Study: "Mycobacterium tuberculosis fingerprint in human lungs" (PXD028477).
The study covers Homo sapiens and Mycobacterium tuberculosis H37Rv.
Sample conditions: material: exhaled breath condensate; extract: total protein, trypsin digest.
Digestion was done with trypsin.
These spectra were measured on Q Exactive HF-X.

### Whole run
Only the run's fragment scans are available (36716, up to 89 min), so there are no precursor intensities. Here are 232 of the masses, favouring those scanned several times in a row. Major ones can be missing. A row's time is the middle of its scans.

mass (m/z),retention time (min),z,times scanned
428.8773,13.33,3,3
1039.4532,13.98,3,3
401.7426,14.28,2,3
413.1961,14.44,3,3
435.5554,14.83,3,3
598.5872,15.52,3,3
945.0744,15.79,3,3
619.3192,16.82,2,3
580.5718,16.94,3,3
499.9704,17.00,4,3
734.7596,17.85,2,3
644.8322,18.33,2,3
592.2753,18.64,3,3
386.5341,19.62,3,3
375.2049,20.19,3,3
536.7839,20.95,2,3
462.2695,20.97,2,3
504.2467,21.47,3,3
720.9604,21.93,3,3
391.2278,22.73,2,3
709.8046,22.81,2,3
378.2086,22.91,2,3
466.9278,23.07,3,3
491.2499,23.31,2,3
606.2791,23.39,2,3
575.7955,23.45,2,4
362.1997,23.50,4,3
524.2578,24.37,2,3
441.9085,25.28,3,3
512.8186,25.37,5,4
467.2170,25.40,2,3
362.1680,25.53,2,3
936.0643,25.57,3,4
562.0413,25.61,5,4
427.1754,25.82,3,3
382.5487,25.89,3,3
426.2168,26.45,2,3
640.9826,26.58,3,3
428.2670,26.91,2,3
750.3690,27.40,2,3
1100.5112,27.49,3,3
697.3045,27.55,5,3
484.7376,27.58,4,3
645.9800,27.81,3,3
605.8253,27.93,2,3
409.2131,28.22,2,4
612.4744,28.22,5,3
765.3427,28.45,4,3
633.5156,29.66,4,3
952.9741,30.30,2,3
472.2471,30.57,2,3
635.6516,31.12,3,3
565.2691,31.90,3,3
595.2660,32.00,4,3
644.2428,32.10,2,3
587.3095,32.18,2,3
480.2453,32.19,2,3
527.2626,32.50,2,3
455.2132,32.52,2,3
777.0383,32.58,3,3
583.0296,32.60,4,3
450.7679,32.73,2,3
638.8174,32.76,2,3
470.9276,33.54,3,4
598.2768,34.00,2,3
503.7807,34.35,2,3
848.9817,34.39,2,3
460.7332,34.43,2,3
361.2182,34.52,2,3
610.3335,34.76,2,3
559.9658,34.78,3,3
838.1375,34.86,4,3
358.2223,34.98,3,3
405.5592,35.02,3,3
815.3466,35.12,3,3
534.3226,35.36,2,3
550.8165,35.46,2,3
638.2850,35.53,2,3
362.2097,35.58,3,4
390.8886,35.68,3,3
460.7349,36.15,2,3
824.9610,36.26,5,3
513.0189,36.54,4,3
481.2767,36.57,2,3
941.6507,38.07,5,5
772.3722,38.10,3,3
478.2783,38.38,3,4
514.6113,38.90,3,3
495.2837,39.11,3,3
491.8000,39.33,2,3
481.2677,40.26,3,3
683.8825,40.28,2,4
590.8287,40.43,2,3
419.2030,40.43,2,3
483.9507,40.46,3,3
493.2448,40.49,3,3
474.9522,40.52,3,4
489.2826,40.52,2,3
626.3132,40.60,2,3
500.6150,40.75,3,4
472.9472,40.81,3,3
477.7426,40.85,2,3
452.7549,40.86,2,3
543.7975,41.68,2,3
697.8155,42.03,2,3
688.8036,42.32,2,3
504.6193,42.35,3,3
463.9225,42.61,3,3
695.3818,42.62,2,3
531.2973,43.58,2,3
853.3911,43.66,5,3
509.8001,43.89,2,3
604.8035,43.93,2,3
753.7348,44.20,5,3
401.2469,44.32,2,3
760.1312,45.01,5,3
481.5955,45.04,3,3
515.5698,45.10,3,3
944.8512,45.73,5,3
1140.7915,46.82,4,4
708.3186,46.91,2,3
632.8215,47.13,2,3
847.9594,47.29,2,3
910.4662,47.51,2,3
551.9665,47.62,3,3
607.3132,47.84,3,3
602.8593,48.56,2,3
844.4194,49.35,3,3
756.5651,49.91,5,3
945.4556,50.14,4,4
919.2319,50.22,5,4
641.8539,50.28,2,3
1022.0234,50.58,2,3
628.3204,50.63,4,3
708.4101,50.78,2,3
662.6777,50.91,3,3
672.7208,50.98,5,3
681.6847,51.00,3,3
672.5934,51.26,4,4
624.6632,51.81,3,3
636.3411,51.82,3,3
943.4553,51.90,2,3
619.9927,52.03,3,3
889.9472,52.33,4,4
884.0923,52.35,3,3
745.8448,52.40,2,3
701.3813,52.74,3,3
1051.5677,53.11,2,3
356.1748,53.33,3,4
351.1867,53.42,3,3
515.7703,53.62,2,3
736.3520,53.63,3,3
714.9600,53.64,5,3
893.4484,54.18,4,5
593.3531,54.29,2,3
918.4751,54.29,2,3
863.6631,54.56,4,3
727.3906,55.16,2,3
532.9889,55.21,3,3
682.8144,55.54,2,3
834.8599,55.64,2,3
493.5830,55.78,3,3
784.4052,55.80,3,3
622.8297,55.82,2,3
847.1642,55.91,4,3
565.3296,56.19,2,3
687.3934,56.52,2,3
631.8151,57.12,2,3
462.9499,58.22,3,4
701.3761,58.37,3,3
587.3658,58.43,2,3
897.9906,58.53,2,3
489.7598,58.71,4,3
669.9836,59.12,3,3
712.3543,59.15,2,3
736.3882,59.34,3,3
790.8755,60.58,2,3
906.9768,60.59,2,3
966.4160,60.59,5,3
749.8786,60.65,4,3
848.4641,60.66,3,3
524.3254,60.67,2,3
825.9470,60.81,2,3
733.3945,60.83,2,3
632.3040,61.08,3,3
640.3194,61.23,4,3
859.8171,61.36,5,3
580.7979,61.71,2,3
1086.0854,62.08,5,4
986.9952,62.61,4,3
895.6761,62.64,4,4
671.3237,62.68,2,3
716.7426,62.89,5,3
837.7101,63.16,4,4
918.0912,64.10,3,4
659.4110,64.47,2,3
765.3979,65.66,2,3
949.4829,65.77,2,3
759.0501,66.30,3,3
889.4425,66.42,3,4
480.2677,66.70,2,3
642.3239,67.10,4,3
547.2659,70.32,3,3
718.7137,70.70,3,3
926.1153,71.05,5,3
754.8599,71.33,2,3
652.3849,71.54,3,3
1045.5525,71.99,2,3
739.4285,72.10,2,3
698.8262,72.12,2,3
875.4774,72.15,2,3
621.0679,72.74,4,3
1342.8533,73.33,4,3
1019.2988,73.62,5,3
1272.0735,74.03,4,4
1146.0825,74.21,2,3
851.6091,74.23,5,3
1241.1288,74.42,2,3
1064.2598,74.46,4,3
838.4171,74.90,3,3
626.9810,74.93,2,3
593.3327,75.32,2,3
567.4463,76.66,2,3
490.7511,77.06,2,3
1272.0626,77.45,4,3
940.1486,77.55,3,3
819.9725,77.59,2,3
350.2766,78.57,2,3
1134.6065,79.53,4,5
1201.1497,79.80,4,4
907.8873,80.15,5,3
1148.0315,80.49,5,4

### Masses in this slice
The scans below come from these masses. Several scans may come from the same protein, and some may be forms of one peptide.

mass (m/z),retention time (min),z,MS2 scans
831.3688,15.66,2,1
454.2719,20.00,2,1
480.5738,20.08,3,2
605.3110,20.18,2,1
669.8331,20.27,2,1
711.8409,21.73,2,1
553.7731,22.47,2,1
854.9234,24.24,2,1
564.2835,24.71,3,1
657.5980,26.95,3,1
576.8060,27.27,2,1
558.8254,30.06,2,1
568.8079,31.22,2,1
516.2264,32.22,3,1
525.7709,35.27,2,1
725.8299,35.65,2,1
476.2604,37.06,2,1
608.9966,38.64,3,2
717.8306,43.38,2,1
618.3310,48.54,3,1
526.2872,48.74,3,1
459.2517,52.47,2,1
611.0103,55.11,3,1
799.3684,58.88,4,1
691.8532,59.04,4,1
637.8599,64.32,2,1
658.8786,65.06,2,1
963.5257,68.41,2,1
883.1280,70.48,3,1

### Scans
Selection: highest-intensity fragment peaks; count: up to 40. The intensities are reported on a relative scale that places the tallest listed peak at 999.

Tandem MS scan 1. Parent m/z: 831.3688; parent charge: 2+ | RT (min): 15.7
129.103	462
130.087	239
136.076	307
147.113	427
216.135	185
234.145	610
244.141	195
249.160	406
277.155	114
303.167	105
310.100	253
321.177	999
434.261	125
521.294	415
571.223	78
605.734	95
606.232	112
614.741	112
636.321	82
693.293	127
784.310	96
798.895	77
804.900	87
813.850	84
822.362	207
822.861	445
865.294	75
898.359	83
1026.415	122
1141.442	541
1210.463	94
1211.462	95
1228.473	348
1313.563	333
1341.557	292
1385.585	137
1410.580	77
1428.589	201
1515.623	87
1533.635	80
Interpretation: KSSYMQDS(fo)ADISSSK
Conf.: 0.35
Close rivals: KSSYMQDS(fo)AIDSSSK - 0.20; KSS(fo)YMQDSAIDSSSK - 0.05; KS(fo)SYMQDSAIDSSSK - 0.05; none of these - 0.35
Peak labels, assuming the first: 129.10 -> y1-H2O; 130.09 -> y1-NH3; 136.08 -> immonium Y; 147.11 -> y1; 216.14 -> b2; 234.15 -> y2; 303.17 -> b3; 321.18 -> y3; 521.29 -> y5; 571.22 -> b10++; 636.32 -> y6; 822.36 -> p-H2O++; 822.86 -> p-NH3++; 1026.42 -> b9; 1141.44 -> b10; 1313.56 -> a12; 1341.56 -> b12; 1410.58 -> b13-H2O; 1428.59 -> b13; 1515.62 -> b14; 1533.64 -> y14

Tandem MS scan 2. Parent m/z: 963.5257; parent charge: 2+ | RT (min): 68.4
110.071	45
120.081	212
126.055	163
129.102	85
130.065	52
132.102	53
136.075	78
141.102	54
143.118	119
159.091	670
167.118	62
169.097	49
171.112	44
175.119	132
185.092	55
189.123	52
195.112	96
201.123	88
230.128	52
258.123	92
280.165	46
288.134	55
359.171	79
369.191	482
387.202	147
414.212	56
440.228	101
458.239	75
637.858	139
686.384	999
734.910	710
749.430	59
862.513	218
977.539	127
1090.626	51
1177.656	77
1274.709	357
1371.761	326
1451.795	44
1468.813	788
Interpretation: VTWAPPPSIDLTNFLVR
Conf.: 0.99
From: Fibronectin (FN1, P02751)
Peak labels: 120.08 -> immonium F; 141.10 -> internal AP-CO; 159.09 -> immonium W; 167.12 -> internal PP-CO; 169.10 -> internal AP; 175.12 -> y1; 185.09 -> internal PS; 195.11 -> internal PP; 201.12 -> b2; 230.13 -> internal WA-CO; 258.12 -> internal WA; 288.13 -> internal TW; 359.17 -> internal TWA; 369.19 -> b3-H2O; 387.20 -> b3; 440.23 -> b4-H2O; 458.24 -> b4; 637.86 -> y11++; 686.38 -> y12++; 734.91 -> y13++; 749.43 -> y6; 862.51 -> y7; 977.54 -> y8; 1090.63 -> y9; 1177.66 -> y10; 1274.71 -> y11; 1371.76 -> y12; 1451.80 -> y13-NH3; 1468.81 -> y13

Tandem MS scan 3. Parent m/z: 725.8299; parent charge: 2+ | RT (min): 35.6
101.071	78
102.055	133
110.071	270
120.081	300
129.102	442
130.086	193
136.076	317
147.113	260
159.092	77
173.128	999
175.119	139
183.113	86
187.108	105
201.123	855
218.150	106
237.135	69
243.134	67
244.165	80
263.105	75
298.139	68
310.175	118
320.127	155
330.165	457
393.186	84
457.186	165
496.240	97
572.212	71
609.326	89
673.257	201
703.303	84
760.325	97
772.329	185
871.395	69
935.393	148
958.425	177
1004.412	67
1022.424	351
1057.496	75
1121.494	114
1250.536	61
Interpretation: SLEVSYVTDHGPM(ox)
Conf.: 0.99
From: Immunoglobulin delta heavy chain (P0DOX3) (or a close relative)
Peak labels: 102.06 -> immonium E; 110.07 -> immonium H; 136.08 -> immonium Y; 173.13 -> a2; 183.11 -> b2-H2O; 187.11 -> internal VS; 201.12 -> b2; 243.13 -> internal LE; 263.11 -> y2; 320.13 -> y3; 330.17 -> b3; 393.19 -> y4-CH4SO; 457.19 -> y4; 572.21 -> y5; 673.26 -> y6; 772.33 -> y7; 871.40 -> y8-CH4SO; 935.39 -> y8; 958.43 -> y9-CH4SO; 1004.41 -> y9-H2O; 1022.42 -> y9; 1057.50 -> y10-CH4SO; 1121.49 -> y10; 1250.54 -> y11

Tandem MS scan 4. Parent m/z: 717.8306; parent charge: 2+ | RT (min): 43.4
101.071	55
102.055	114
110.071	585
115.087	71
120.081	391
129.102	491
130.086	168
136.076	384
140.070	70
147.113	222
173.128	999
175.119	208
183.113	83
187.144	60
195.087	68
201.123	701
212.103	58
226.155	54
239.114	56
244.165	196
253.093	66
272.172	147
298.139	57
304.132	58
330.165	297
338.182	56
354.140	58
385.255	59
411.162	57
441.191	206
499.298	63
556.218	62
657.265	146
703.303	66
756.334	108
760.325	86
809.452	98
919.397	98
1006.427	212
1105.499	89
Against scan 3, the neutral mass is about 16.00 Da lighter. Recurring here: that scan's b2 and b3. Moved by the same mass: that scan's y3 to 304.13, y4 to 441.19, y5 to 556.22, y6 to 657.27, y7 to 756.33.
Interpretation: SLEVSYVTDHGPM
Conf.: 0.99
From: Immunoglobulin delta heavy chain (P0DOX3) (or a close relative)
Peak labels: 102.06 -> immonium E; 110.07 -> immonium H; 136.08 -> immonium Y; 173.13 -> a2; 183.11 -> b2-H2O; 195.09 -> internal HG; 201.12 -> b2; 253.09 -> internal DH; 304.13 -> y3; 330.17 -> b3; 354.14 -> internal TDH; 411.16 -> internal TDHG; 441.19 -> y4; 556.22 -> y5; 657.27 -> y6; 756.33 -> y7; 919.40 -> y8; 1006.43 -> y9; 1105.50 -> y10

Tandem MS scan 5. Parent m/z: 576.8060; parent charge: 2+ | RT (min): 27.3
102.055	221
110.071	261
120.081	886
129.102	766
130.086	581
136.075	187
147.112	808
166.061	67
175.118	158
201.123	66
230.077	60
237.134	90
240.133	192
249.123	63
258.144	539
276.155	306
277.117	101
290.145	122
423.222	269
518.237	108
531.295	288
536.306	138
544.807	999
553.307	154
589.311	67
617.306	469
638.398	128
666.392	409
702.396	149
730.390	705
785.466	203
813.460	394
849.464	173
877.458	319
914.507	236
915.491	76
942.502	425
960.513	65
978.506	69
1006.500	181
Interpretation: M(ox)RDVVLFEK
Conf.: 0.99
From: Plasminogen (PLG, P00747) (or a close relative)
Peak labels: 102.06 -> immonium E; 120.08 -> immonium F; 129.10 -> y1-H2O; 130.09 -> y1-NH3; 147.11 -> y1; 249.12 -> internal FE-CO; 258.14 -> y2-H2O; 276.16 -> y2; 277.12 -> internal FE; 423.22 -> y3; 518.24 -> b4; 536.31 -> y4; 544.81 -> p-CH4SO++; 553.31 -> b5-CH4SO; 589.31 -> a5; 617.31 -> b5; 666.39 -> b6-CH4SO; 702.40 -> a6; 730.39 -> b6; 813.46 -> b7-CH4SO; 849.46 -> y7; 877.46 -> b7; 942.50 -> b8-CH4SO; 978.51 -> a8; 1006.50 -> b8

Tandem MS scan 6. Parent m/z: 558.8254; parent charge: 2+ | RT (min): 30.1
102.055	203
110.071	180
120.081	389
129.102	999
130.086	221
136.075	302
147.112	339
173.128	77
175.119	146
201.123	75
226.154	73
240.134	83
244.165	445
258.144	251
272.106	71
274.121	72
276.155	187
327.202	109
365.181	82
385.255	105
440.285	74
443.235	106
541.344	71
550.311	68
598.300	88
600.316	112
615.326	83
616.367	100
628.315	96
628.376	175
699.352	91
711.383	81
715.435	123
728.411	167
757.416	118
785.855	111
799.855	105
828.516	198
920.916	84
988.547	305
Interpretation: KC(cam)LVNLIEK
Conf.: 0.99
From: Complement factor B (CFB, P00751)
Peak labels: 102.06 -> immonium E; 129.10 -> y1-H2O; 130.09 -> y1-NH3; 147.11 -> y1; 258.14 -> y2-H2O; 272.11 -> b2-NH3; 276.16 -> y2; 327.20 -> internal LVN; 440.29 -> internal LVNL; 550.31 -> p-NH3++; 598.30 -> b5-NH3; 615.33 -> b5; 616.37 -> y5; 711.38 -> b6-NH3; 715.44 -> y6; 728.41 -> b6; 828.52 -> y7; 988.55 -> y8

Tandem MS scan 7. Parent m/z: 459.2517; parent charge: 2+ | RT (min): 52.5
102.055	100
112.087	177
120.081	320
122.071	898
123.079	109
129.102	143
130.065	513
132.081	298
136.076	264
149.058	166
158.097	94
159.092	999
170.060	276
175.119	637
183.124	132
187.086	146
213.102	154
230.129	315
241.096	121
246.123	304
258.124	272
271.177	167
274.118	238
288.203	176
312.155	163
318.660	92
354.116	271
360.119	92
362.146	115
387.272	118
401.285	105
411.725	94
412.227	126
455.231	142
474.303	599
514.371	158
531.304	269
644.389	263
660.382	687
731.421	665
Interpretation: WAWSVLR
Conf.: 0.99
From: Immunoglobulin delta heavy chain (P0DOX3) (or a close relative)
Peak labels: 112.09 -> immonium R-NH3; 159.09 -> immonium W; 175.12 -> y1; 230.13 -> a2; 246.12 -> internal WS-CO; 258.12 -> b2; 271.18 -> y2-NH3; 274.12 -> internal WS; 288.20 -> y2; 387.27 -> y3; 474.30 -> y4; 660.38 -> y5; 731.42 -> y6

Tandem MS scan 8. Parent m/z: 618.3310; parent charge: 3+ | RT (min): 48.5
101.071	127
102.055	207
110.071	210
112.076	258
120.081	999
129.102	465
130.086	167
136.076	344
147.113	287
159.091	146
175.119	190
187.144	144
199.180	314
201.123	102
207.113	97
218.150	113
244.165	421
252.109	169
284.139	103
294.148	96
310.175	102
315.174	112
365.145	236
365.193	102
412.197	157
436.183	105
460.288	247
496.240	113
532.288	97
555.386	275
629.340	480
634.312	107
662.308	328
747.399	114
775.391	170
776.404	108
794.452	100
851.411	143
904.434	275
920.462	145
Interpretation: (fo)-ILGGHLDAKGSFPWQAK
Conf.: 0.35
Close rivals: none of these - 0.65
From: Haptoglobin (HP, P00738) (or a close relative), if the peptide is right
Peak labels: 101.07 -> immonium Q; 110.07 -> immonium H; 120.08 -> immonium F; 129.10 -> y1-H2O; 130.09 -> y1-NH3; 147.11 -> y1; 159.09 -> immonium W; 201.12 -> y2-NH3; 218.15 -> y2; 252.11 -> internal GGH; 315.17 -> y5++; 365.19 -> internal LGGH; 412.20 -> internal PWQ; 532.29 -> y4; 629.34 -> y5; 776.40 -> y6; 920.46 -> y8

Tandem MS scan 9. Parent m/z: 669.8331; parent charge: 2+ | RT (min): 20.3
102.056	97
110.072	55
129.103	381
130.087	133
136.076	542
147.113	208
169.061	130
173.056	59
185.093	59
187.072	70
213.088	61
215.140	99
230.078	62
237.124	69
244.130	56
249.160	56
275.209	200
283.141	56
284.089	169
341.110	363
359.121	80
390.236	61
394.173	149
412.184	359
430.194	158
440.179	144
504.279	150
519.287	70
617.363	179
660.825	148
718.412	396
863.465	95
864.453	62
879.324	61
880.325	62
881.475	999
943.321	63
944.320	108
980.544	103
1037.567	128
Interpretation: EGDGVYTLNDKK
Conf.: 0.99
From: Haptoglobin (HP, P00738) (or a close relative)
Peak labels: 102.06 -> a1; 129.10 -> y1-H2O; 130.09 -> y1-NH3; 136.08 -> immonium Y; 147.11 -> y1; 169.06 -> b2-H2O; 173.06 -> internal GD; 187.07 -> b2; 215.14 -> internal TL; 230.08 -> internal ND; 244.13 -> internal DK; 275.21 -> y2; 284.09 -> b3-H2O; 341.11 -> b4-H2O; 359.12 -> b4; 390.24 -> y3; 440.18 -> b5-H2O; 504.28 -> y4; 519.29 -> y9++; 617.36 -> y5; 660.83 -> p-H2O++; 718.41 -> y6; 863.47 -> y7-H2O; 864.45 -> y7-NH3; 881.48 -> y7; 980.54 -> y8; 1037.57 -> y9

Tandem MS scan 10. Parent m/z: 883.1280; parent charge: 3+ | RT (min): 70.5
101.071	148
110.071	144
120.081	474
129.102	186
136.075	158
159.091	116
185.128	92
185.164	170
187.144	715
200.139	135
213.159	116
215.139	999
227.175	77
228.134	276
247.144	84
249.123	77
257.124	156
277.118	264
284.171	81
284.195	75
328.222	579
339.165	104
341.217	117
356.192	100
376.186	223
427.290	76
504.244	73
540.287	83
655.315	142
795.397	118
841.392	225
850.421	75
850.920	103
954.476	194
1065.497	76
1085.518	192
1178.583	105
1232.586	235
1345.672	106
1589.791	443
Interpretation: none found

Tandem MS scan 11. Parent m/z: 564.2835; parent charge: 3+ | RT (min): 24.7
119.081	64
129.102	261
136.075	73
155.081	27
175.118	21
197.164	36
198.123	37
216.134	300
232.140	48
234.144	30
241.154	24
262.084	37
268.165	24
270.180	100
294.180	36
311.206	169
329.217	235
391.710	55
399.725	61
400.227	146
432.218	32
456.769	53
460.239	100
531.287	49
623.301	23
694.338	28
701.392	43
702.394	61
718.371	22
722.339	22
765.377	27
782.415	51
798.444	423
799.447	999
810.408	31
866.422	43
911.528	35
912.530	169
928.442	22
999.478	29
Interpretation: LRTEGD(-h2o)GVYTLNNEK
Conf.: 0.15
Close rivals: LRT(-h2o)EGDGVYTLNNEK - 0.10; LRTE(-h2o)GDGVYTLNNEK - 0.05; none of these - 0.70
From: Haptoglobin (HP, P00738), if the peptide is right
Peak labels, assuming the first: 129.10 -> y1-H2O; 136.08 -> immonium Y; 432.22 -> y7-H2O++; 718.37 -> y6; 782.42 -> a8; 810.41 -> b8

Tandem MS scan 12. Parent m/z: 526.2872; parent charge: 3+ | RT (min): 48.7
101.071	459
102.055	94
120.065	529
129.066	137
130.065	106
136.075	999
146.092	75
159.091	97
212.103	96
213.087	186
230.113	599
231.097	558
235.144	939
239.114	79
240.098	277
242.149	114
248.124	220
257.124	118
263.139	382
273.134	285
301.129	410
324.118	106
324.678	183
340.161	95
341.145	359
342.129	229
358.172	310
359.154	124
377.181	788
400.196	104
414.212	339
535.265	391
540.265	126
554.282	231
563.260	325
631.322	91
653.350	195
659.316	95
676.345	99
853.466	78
Interpretation: RPWNVASLIYETK
Conf.: 0.90
From: Complement component C9 (C9, P02748)
Peak labels: 102.06 -> immonium E; 136.08 -> immonium Y; 159.09 -> immonium W; 540.27 -> y4; 554.28 -> b4; 653.35 -> b5; 853.47 -> y7

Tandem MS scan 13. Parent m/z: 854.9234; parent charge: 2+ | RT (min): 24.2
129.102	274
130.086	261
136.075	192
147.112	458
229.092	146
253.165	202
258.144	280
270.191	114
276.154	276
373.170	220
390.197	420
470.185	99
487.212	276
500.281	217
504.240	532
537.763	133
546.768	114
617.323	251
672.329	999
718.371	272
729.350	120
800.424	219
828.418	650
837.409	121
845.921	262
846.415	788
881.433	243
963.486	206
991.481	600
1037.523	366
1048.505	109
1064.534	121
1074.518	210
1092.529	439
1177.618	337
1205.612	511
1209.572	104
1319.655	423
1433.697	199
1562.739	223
Interpretation: LRTEGDGVYTLNNEK
Conf.: 0.99
From: Haptoglobin (HP, P00738)
Peak labels: 129.10 -> y1-H2O; 130.09 -> y1-NH3; 136.08 -> immonium Y; 147.11 -> y1; 229.09 -> internal NN; 253.17 -> b2-NH3; 258.14 -> y2-H2O; 270.19 -> b2; 276.15 -> y2; 373.17 -> y3-NH3; 390.20 -> y3; 487.21 -> y4-NH3; 500.28 -> b4; 504.24 -> y4; 537.76 -> b10-H2O++; 546.77 -> b10++; 617.32 -> y5; 672.33 -> b6; 718.37 -> y6; 729.35 -> b7; 800.42 -> a8; 828.42 -> b8; 845.92 -> p-H2O++; 846.42 -> p-NH3++; 881.43 -> y7; 963.49 -> a9; 991.48 -> b9; 1037.52 -> y9; 1064.53 -> a10; 1074.52 -> b10-H2O; 1092.53 -> b10; 1177.62 -> a11; 1205.61 -> b11; 1209.57 -> y11; 1319.66 -> b12; 1433.70 -> b13; 1562.74 -> b14

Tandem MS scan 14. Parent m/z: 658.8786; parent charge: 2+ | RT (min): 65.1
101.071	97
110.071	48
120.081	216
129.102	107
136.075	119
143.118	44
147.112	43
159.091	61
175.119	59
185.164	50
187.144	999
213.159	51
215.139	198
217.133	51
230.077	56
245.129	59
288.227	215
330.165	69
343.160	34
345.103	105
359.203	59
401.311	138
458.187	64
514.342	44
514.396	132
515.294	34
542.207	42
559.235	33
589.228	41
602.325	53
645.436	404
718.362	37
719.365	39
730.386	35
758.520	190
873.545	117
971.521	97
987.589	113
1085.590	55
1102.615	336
Interpretation: unassigned

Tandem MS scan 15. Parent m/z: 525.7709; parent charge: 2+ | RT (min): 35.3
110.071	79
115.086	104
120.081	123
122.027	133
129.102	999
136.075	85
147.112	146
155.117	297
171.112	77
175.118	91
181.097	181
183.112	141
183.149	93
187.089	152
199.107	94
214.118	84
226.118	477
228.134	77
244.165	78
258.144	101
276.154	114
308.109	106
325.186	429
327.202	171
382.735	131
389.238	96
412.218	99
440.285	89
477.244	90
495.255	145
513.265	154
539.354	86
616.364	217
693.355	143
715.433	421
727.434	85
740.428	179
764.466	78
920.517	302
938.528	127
Relative to scan 6, this peptide measures about 66.11 Da lighter. Recurring here: scan 6's y1, y2, y5 and y6.
Interpretation: C(cys)LVNLIEK
Conf.: 0.85
Close rivals: none of these - 0.15
From: Complement factor B (CFB, P00751)
Peak labels: 129.10 -> y1-H2O; 147.11 -> y1; 258.14 -> y2-H2O; 276.15 -> y2; 308.11 -> a2; 389.24 -> y3; 616.36 -> y5; 715.43 -> y6

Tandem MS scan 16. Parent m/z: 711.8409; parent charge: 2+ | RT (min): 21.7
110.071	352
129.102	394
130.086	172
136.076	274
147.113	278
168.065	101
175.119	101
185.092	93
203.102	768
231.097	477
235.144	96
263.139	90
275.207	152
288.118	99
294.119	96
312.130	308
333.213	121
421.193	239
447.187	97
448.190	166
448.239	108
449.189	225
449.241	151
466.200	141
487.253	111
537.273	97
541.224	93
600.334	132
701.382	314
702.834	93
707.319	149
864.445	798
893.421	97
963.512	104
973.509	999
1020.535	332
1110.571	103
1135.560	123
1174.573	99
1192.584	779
Compared with scan 9, this peptide measures about 84.02 Da heavier. Recurring here: scan 9's y1 and y2. Moved by the same mass: that scan's y5 to 701.38 (y6 here).
Interpretation: TEGDGVYTLN(-nh3)DKK
Conf.: 0.70
Close rivals: none of these - 0.30
From: Haptoglobin (HP, P00738) (or a close relative), if the peptide is right
Peak labels: 129.10 -> y1-H2O; 130.09 -> y1-NH3; 136.08 -> immonium Y; 147.11 -> y1; 203.10 -> a2; 231.10 -> b2; 235.14 -> internal VY-CO; 263.14 -> internal VY; 275.21 -> y2; 288.12 -> b3; 487.25 -> y4; 541.22 -> b6-H2O; 600.33 -> y5; 701.38 -> y6; 702.83 -> p-H2O++; 864.45 -> y7; 963.51 -> y8; 1020.54 -> y9; 1135.56 -> y10; 1174.57 -> y11-H2O; 1192.58 -> y11

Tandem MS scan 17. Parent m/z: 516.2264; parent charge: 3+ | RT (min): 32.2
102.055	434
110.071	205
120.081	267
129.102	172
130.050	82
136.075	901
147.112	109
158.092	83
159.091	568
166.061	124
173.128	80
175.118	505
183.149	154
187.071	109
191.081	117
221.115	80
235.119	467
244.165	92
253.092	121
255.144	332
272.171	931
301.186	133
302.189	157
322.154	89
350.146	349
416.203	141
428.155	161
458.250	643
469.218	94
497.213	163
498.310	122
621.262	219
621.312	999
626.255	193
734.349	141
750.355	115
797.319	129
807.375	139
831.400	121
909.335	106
Interpretation: PHDFENGEYWPR
Conf.: 0.99
From: Complement factor B (CFB, P00751)
Peak labels: 102.06 -> immonium E; 110.07 -> immonium H; 120.08 -> immonium F; 136.08 -> immonium Y; 158.09 -> y1-NH3; 159.09 -> immonium W; 175.12 -> y1; 187.07 -> internal GE; 221.12 -> y3-NH3++; 235.12 -> b2; 253.09 -> internal HD; 255.14 -> y2-NH3; 272.17 -> y2; 322.15 -> a3; 350.15 -> b3; 458.25 -> y3; 469.22 -> a4; 497.21 -> b4; 621.31 -> y4; 626.26 -> b5; 750.36 -> y5; 797.32 -> b7; 807.38 -> y6; 909.34 -> b8-NH3

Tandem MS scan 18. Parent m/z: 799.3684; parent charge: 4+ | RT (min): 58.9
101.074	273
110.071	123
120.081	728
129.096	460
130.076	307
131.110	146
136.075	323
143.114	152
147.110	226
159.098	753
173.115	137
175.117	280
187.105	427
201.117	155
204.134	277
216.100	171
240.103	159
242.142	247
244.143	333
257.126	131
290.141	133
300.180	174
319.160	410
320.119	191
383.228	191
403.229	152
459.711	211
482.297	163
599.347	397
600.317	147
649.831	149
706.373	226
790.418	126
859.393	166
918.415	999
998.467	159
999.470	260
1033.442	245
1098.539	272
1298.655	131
Interpretation: LQETSNWLLSQQQADGSFQDPC(cys)PVLDR
Conf.: 0.40
Close rivals: none of these - 0.60
From: Complement C4-A (C4A, P0C0L4), if the peptide is right
Peak labels: 120.08 -> immonium F; 175.12 -> y1; 300.18 -> y5++; 403.23 -> y3; 459.71 -> y7++; 599.35 -> y5; 859.39 -> b7; 918.42 -> y7; 1033.44 -> y8

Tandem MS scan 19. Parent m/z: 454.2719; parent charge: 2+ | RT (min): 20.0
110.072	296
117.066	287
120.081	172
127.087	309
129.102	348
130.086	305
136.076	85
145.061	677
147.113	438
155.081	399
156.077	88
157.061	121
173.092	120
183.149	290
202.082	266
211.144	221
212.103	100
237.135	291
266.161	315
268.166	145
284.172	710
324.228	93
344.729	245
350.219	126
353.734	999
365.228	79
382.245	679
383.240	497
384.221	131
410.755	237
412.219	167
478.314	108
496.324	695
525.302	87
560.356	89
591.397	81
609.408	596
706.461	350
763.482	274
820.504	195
Interpretation: SGGPLIVHK
Conf.: 0.99
From: Complement factor B (CFB, P00751)
Peak labels: 110.07 -> immonium H; 117.07 -> a2; 127.09 -> internal GP-CO; 129.10 -> y1-H2O; 130.09 -> y1-NH3; 145.06 -> b2; 147.11 -> y1; 155.08 -> internal GP; 183.15 -> internal PL-CO; 202.08 -> b3; 211.14 -> internal PL; 212.10 -> internal GGP; 237.14 -> internal VH; 266.16 -> y2-H2O; 268.17 -> internal GPL; 284.17 -> y2; 324.23 -> internal PLI; 350.22 -> internal IVH; 353.73 -> y6++; 365.23 -> y3-H2O; 382.25 -> y7++; 383.24 -> y3; 384.22 -> a5; 410.76 -> y8++; 412.22 -> b5; 478.31 -> y4-H2O; 496.32 -> y4; 525.30 -> b6; 560.36 -> internal PLIVH; 609.41 -> y5; 706.46 -> y6; 763.48 -> y7; 820.50 -> y8

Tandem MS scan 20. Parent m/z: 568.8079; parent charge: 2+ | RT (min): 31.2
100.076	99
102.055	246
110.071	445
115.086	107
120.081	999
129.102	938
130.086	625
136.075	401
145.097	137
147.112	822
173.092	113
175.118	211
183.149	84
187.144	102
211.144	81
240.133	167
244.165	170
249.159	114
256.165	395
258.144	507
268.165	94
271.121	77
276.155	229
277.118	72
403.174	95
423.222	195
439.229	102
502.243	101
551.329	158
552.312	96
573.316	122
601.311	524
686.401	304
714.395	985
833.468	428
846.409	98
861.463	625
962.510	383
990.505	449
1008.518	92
Compared with scan 5, the neutral mass is about 16.00 Da lighter. Recurring here: that scan's y1, y2 and y3. Shifted by that mass: that scan's b4 to 502.24, b5 to 601.31, b6 to 714.40, b7 to 861.46, b8 to 990.51.
Interpretation: MRDVVLFEK
Conf.: 0.99
From: Plasminogen (PLG, P00747) (or a close relative)
Peak labels: 102.06 -> immonium E; 120.08 -> immonium F; 129.10 -> y1-H2O; 130.09 -> y1-NH3; 147.11 -> y1; 258.14 -> y2-H2O; 271.12 -> b2-NH3; 276.16 -> y2; 277.12 -> internal FE; 403.17 -> b3; 423.22 -> y3; 502.24 -> b4; 573.32 -> a5; 601.31 -> b5; 686.40 -> a6; 714.40 -> b6; 833.47 -> a7; 861.46 -> b7; 962.51 -> a8; 990.51 -> b8

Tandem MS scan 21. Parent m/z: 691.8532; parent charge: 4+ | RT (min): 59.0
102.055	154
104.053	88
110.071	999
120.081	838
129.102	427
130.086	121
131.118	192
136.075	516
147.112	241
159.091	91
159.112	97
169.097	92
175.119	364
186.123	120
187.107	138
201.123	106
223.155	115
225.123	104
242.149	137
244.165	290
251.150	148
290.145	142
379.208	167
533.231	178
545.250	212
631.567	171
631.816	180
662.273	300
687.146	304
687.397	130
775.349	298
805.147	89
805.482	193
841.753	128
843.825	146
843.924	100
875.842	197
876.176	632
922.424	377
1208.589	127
Interpretation: THPHPWHRHGSLLLDEHYGHLPK
Conf.: 0.60
Close rivals: none of these - 0.40
From: WD repeat-containing protein 97 (WDR97, A6NE52), if the peptide is right
Peak labels: 102.06 -> immonium E; 110.07 -> immonium H; 129.10 -> y1-H2O; 130.09 -> y1-NH3; 136.08 -> immonium Y; 147.11 -> y1; 159.09 -> immonium W; 244.17 -> y2; 1208.59 -> y10

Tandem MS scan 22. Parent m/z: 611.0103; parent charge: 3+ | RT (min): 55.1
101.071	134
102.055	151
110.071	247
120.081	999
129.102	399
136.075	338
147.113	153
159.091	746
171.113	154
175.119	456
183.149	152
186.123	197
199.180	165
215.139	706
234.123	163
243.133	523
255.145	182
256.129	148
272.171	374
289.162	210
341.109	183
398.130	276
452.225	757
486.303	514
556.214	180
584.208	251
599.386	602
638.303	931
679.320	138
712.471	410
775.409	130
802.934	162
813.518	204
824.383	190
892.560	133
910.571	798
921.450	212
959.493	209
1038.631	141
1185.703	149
Interpretation: LEMSK(cam)FQPTLLTLPR
Conf.: 0.70
Close rivals: none of these - 0.30
From: Plasma protease C1 inhibitor (SERPING1, P05155), if the peptide is right
Peak labels: 101.07 -> immonium Q; 102.06 -> immonium E; 120.08 -> immonium F; 175.12 -> y1; 215.14 -> a2; 243.13 -> b2; 255.15 -> y2-NH3; 272.17 -> y2; 452.23 -> b7-H2O++; 486.30 -> y4; 599.39 -> y5; 712.47 -> y6; 813.52 -> y7; 892.56 -> y8-H2O; 910.57 -> y8; 921.45 -> b7; 1038.63 -> y9; 1185.70 -> y10

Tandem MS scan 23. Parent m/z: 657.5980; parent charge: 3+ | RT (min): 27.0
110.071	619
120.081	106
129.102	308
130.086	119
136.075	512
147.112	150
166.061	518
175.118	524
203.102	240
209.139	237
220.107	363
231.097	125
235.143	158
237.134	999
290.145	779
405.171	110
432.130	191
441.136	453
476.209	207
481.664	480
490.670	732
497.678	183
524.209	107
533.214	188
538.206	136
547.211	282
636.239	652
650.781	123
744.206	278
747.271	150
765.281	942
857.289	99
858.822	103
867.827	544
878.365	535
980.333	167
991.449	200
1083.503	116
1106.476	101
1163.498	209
Interpretation: unidentified

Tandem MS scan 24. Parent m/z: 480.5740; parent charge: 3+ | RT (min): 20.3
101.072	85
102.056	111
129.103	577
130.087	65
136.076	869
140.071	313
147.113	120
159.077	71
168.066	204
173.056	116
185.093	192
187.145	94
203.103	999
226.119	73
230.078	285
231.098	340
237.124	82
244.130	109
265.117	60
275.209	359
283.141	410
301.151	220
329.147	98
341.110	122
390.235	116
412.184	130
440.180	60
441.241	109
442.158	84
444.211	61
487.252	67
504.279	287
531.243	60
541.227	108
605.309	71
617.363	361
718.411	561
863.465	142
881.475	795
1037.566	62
Relative to scan 9, the neutral mass is about 101.05 Da heavier. Recurring here: scan 9's y1, y2, y3, y4, y5, y6, y7 and y9.
Interpretation: TEGDGVYTLNDKK
Conf.: 0.99
From: Haptoglobin (HP, P00738) (or a close relative)
Peak labels: 102.06 -> immonium E; 129.10 -> y1-H2O; 130.09 -> y1-NH3; 136.08 -> immonium Y; 147.11 -> y1; 173.06 -> internal GD; 203.10 -> a2; 230.08 -> internal ND; 231.10 -> b2; 237.12 -> internal YT-CO; 244.13 -> y4-NH3++; 265.12 -> internal YT; 275.21 -> y2; 329.15 -> internal GDGV; 390.24 -> y3; 441.24 -> y7++; 442.16 -> b5-H2O; 444.21 -> internal TLND; 487.25 -> y4-NH3; 504.28 -> y4; 541.23 -> b6-H2O; 605.31 -> y11++; 617.36 -> y5; 718.41 -> y6; 863.47 -> y7-H2O; 881.48 -> y7; 1037.57 -> y9

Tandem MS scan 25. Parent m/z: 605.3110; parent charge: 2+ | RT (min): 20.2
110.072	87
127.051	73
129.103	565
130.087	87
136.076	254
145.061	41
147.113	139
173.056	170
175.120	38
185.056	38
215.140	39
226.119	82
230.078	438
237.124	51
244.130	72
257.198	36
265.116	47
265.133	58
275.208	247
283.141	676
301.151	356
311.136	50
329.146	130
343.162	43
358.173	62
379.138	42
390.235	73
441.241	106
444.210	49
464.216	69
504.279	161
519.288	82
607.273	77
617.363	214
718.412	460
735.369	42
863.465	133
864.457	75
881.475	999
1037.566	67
Relative to scan 9, the neutral mass is about 129.04 Da lighter. Recurring here: scan 9's y2, y3, y4, y5, y6, y7, y9 and y9++. Shifted by that mass: scan 9's b4 to 230.08 (b3 here).
Interpretation: GDGVYTLNDKK
Conf.: 0.99
From: Haptoglobin (HP, P00738) (or a close relative)
Peak labels: 129.10 -> y1-H2O; 130.09 -> y1-NH3; 136.08 -> immonium Y; 145.06 -> a2; 147.11 -> y1; 173.06 -> b2; 215.14 -> internal TL; 230.08 -> b3; 244.13 -> internal DK; 257.20 -> y2-H2O; 275.21 -> y2; 301.15 -> a4; 311.14 -> b4-H2O; 329.15 -> b4; 343.16 -> internal LND; 358.17 -> internal NDK; 390.24 -> y3; 441.24 -> y7++; 444.21 -> internal TLND; 504.28 -> y4; 519.29 -> y9++; 617.36 -> y5; 718.41 -> y6; 863.47 -> y7-H2O; 881.48 -> y7; 1037.57 -> y9

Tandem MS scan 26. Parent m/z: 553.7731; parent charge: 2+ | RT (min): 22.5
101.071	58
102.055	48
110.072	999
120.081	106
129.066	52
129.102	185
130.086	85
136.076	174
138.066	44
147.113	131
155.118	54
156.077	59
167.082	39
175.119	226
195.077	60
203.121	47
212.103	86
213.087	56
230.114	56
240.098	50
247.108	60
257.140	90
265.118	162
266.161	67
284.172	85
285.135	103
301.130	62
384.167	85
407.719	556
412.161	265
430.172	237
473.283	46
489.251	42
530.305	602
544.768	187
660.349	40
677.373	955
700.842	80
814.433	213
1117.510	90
Interpretation: EYHFGQAVR
Conf.: 0.99
From: Complement factor H (CFH, P08603)
Peak labels: 101.07 -> immonium Q; 102.06 -> a1; 110.07 -> immonium H; 120.08 -> immonium F; 136.08 -> immonium Y; 175.12 -> y1; 257.14 -> y5-NH3++; 265.12 -> a2; 285.14 -> internal HF; 301.13 -> internal YH; 407.72 -> y7++; 412.16 -> b3-H2O; 430.17 -> b3; 473.28 -> y4; 489.25 -> y8++; 530.31 -> y5; 544.77 -> p-H2O++; 660.35 -> y6-NH3; 677.37 -> y6; 814.43 -> y7

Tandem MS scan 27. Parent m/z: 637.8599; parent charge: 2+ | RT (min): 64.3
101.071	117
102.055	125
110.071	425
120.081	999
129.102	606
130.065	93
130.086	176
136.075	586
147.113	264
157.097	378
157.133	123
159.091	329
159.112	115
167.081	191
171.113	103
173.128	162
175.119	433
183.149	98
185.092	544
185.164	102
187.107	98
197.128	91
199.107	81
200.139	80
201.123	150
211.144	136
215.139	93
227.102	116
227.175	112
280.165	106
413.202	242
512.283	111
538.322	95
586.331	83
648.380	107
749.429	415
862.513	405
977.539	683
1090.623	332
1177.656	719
Relative to scan 2, the neutral mass is about 651.33 Da lighter. Shared peaks include scan 2's y1, y6, y7, y8, y9 and y10.
Interpretation: PSIDLTNFLVR
Conf.: 0.99
From: Fibronectin (FN1, P02751)
Peak labels: 120.08 -> immonium F; 157.10 -> a2; 167.08 -> b2-H2O; 173.13 -> internal SI-CO; 175.12 -> y1; 185.09 -> b2; 197.13 -> internal LT-H2O; 201.12 -> internal SI; 215.14 -> internal LT; 280.17 -> b3-H2O; 413.20 -> b4; 648.38 -> y5; 749.43 -> y6; 862.51 -> y7; 977.54 -> y8; 1090.62 -> y9; 1177.66 -> y10

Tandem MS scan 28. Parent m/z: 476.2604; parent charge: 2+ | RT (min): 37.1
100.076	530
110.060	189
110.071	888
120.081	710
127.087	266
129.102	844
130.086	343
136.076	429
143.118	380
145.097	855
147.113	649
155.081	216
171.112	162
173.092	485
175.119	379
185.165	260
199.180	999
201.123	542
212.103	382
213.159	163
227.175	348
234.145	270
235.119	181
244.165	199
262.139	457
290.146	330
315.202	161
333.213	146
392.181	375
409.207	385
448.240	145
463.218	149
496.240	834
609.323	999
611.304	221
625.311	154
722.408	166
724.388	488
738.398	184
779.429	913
Interpretation: ATGILSFDK
Conf.: 0.99
From: Haptoglobin (HP, P00738)
Peak labels: 120.08 -> immonium F; 129.10 -> y1-H2O; 130.09 -> y1-NH3; 143.12 -> internal GI-CO; 145.10 -> a2; 147.11 -> y1; 155.08 -> b2-H2O; 171.11 -> internal GI; 173.09 -> b2; 199.18 -> internal IL-CO; 201.12 -> internal LS; 212.10 -> b3-H2O; 227.18 -> internal IL; 262.14 -> y2; 392.18 -> y3-NH3; 409.21 -> y3; 463.22 -> internal LSFD; 496.24 -> y4; 609.32 -> y5; 722.41 -> y6; 779.43 -> y7

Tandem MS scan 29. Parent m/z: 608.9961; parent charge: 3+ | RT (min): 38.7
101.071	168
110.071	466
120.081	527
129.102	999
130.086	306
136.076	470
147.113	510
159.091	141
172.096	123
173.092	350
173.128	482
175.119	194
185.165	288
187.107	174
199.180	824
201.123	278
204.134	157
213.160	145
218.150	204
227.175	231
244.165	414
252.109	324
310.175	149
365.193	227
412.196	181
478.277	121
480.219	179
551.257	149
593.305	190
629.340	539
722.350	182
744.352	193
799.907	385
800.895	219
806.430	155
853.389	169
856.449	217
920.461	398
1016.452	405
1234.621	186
Interpretation: ILGGHLDAKGSFPWQAK
Conf.: 0.99
From: Haptoglobin (HP, P00738) (or a close relative)
Peak labels: 101.07 -> immonium Q; 110.07 -> immonium H; 120.08 -> immonium F; 129.10 -> y1-H2O; 130.09 -> y1-NH3; 147.11 -> y1; 159.09 -> immonium W; 199.18 -> a2; 201.12 -> y2-NH3; 218.15 -> y2; 227.18 -> b2; 252.11 -> internal GGH; 365.19 -> internal LGGH; 412.20 -> internal PWQ; 478.28 -> b5; 629.34 -> y5; 799.91 -> y15++; 856.45 -> y16++; 920.46 -> y8; 1234.62 -> y11

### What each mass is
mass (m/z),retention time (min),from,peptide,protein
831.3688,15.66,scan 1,KSSYMQDS(fo)ADISSSK (only a guess),-
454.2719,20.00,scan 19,SGGPLIVHK,CFB
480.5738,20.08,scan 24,TEGDGVYTLNDKK,HP (or a close relative)
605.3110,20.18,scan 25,GDGVYTLNDKK,HP (or a close relative)
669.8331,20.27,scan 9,EGDGVYTLNDKK,HP (or a close relative)
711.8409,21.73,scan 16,TEGDGVYTLN(-nh3)DKK (uncertain),"HP (or a close relative), if the peptide is right"
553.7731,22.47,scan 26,EYHFGQAVR,CFH
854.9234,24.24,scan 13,LRTEGDGVYTLNNEK,HP
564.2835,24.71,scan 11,LRTEGD(-h2o)GVYTLNNEK (only a guess),"HP, if the peptide is right"
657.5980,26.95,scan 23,no label,-
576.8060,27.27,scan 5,M(ox)RDVVLFEK,PLG (or a close relative)
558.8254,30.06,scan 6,KC(cam)LVNLIEK,CFB
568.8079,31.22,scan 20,MRDVVLFEK,PLG (or a close relative)
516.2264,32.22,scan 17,PHDFENGEYWPR,CFB
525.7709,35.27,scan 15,C(cys)LVNLIEK,CFB
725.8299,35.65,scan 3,SLEVSYVTDHGPM(ox),Immunoglobulin delta heavy chain (P0DOX3) (or a close relative)
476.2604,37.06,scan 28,ATGILSFDK,HP
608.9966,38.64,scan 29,ILGGHLDAKGSFPWQAK,HP (or a close relative)
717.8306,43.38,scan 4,SLEVSYVTDHGPM,Immunoglobulin delta heavy chain (P0DOX3) (or a close relative)
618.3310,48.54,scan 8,(fo)-ILGGHLDAKGSFPWQAK (only a guess),"HP (or a close relative), if the peptide is right"
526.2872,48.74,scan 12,RPWNVASLIYETK,C9
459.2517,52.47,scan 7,WAWSVLR,Immunoglobulin delta heavy chain (P0DOX3) (or a close relative)
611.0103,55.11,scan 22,LEMSK(cam)FQPTLLTLPR (uncertain),"SERPING1, if the peptide is right"
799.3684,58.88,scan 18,LQETSNWLLSQQQADGSFQDPC(cys)PVLDR (only a guess),"C4A, if the peptide is right"
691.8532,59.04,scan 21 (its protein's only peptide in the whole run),THPHPWHRHGSLLLDEHYGHLPK (uncertain),"WDR97, if the peptide is right (rests on one peptide)"
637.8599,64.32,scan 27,PSIDLTNFLVR,FN1
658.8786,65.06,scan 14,no label,-
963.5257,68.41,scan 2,VTWAPPPSIDLTNFLVR,FN1
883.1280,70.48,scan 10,no label,-

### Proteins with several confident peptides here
- Scans 2 and 27: 2 peptides of Fibronectin (FN1, P02751). These scans cover residues 1376-1392 of its 2477 residues.
- Scans 3, 4 and 7: 2 peptides of Immunoglobulin delta heavy chain (P0DOX3). These scans cover residues 464-470 and 500-512 of its 512 residues. Each could also come from a close relative.
- Scans 6, 15, 17 and 19: 4 peptides of Complement factor B (CFB, P00751). These scans cover residues 106-117, 291-299 and 699-707 of its 764 residues.
- Scans 9, 13, 24, 25, 28 and 29: 6 peptides of Haptoglobin (HP, P00738). These scans cover residues 60-72, 117-131, 162-178 and 371-379 of its 406 residues. 4 of the peptides could also come from a close relative. Scans 8, 11 and 16 may belong here too.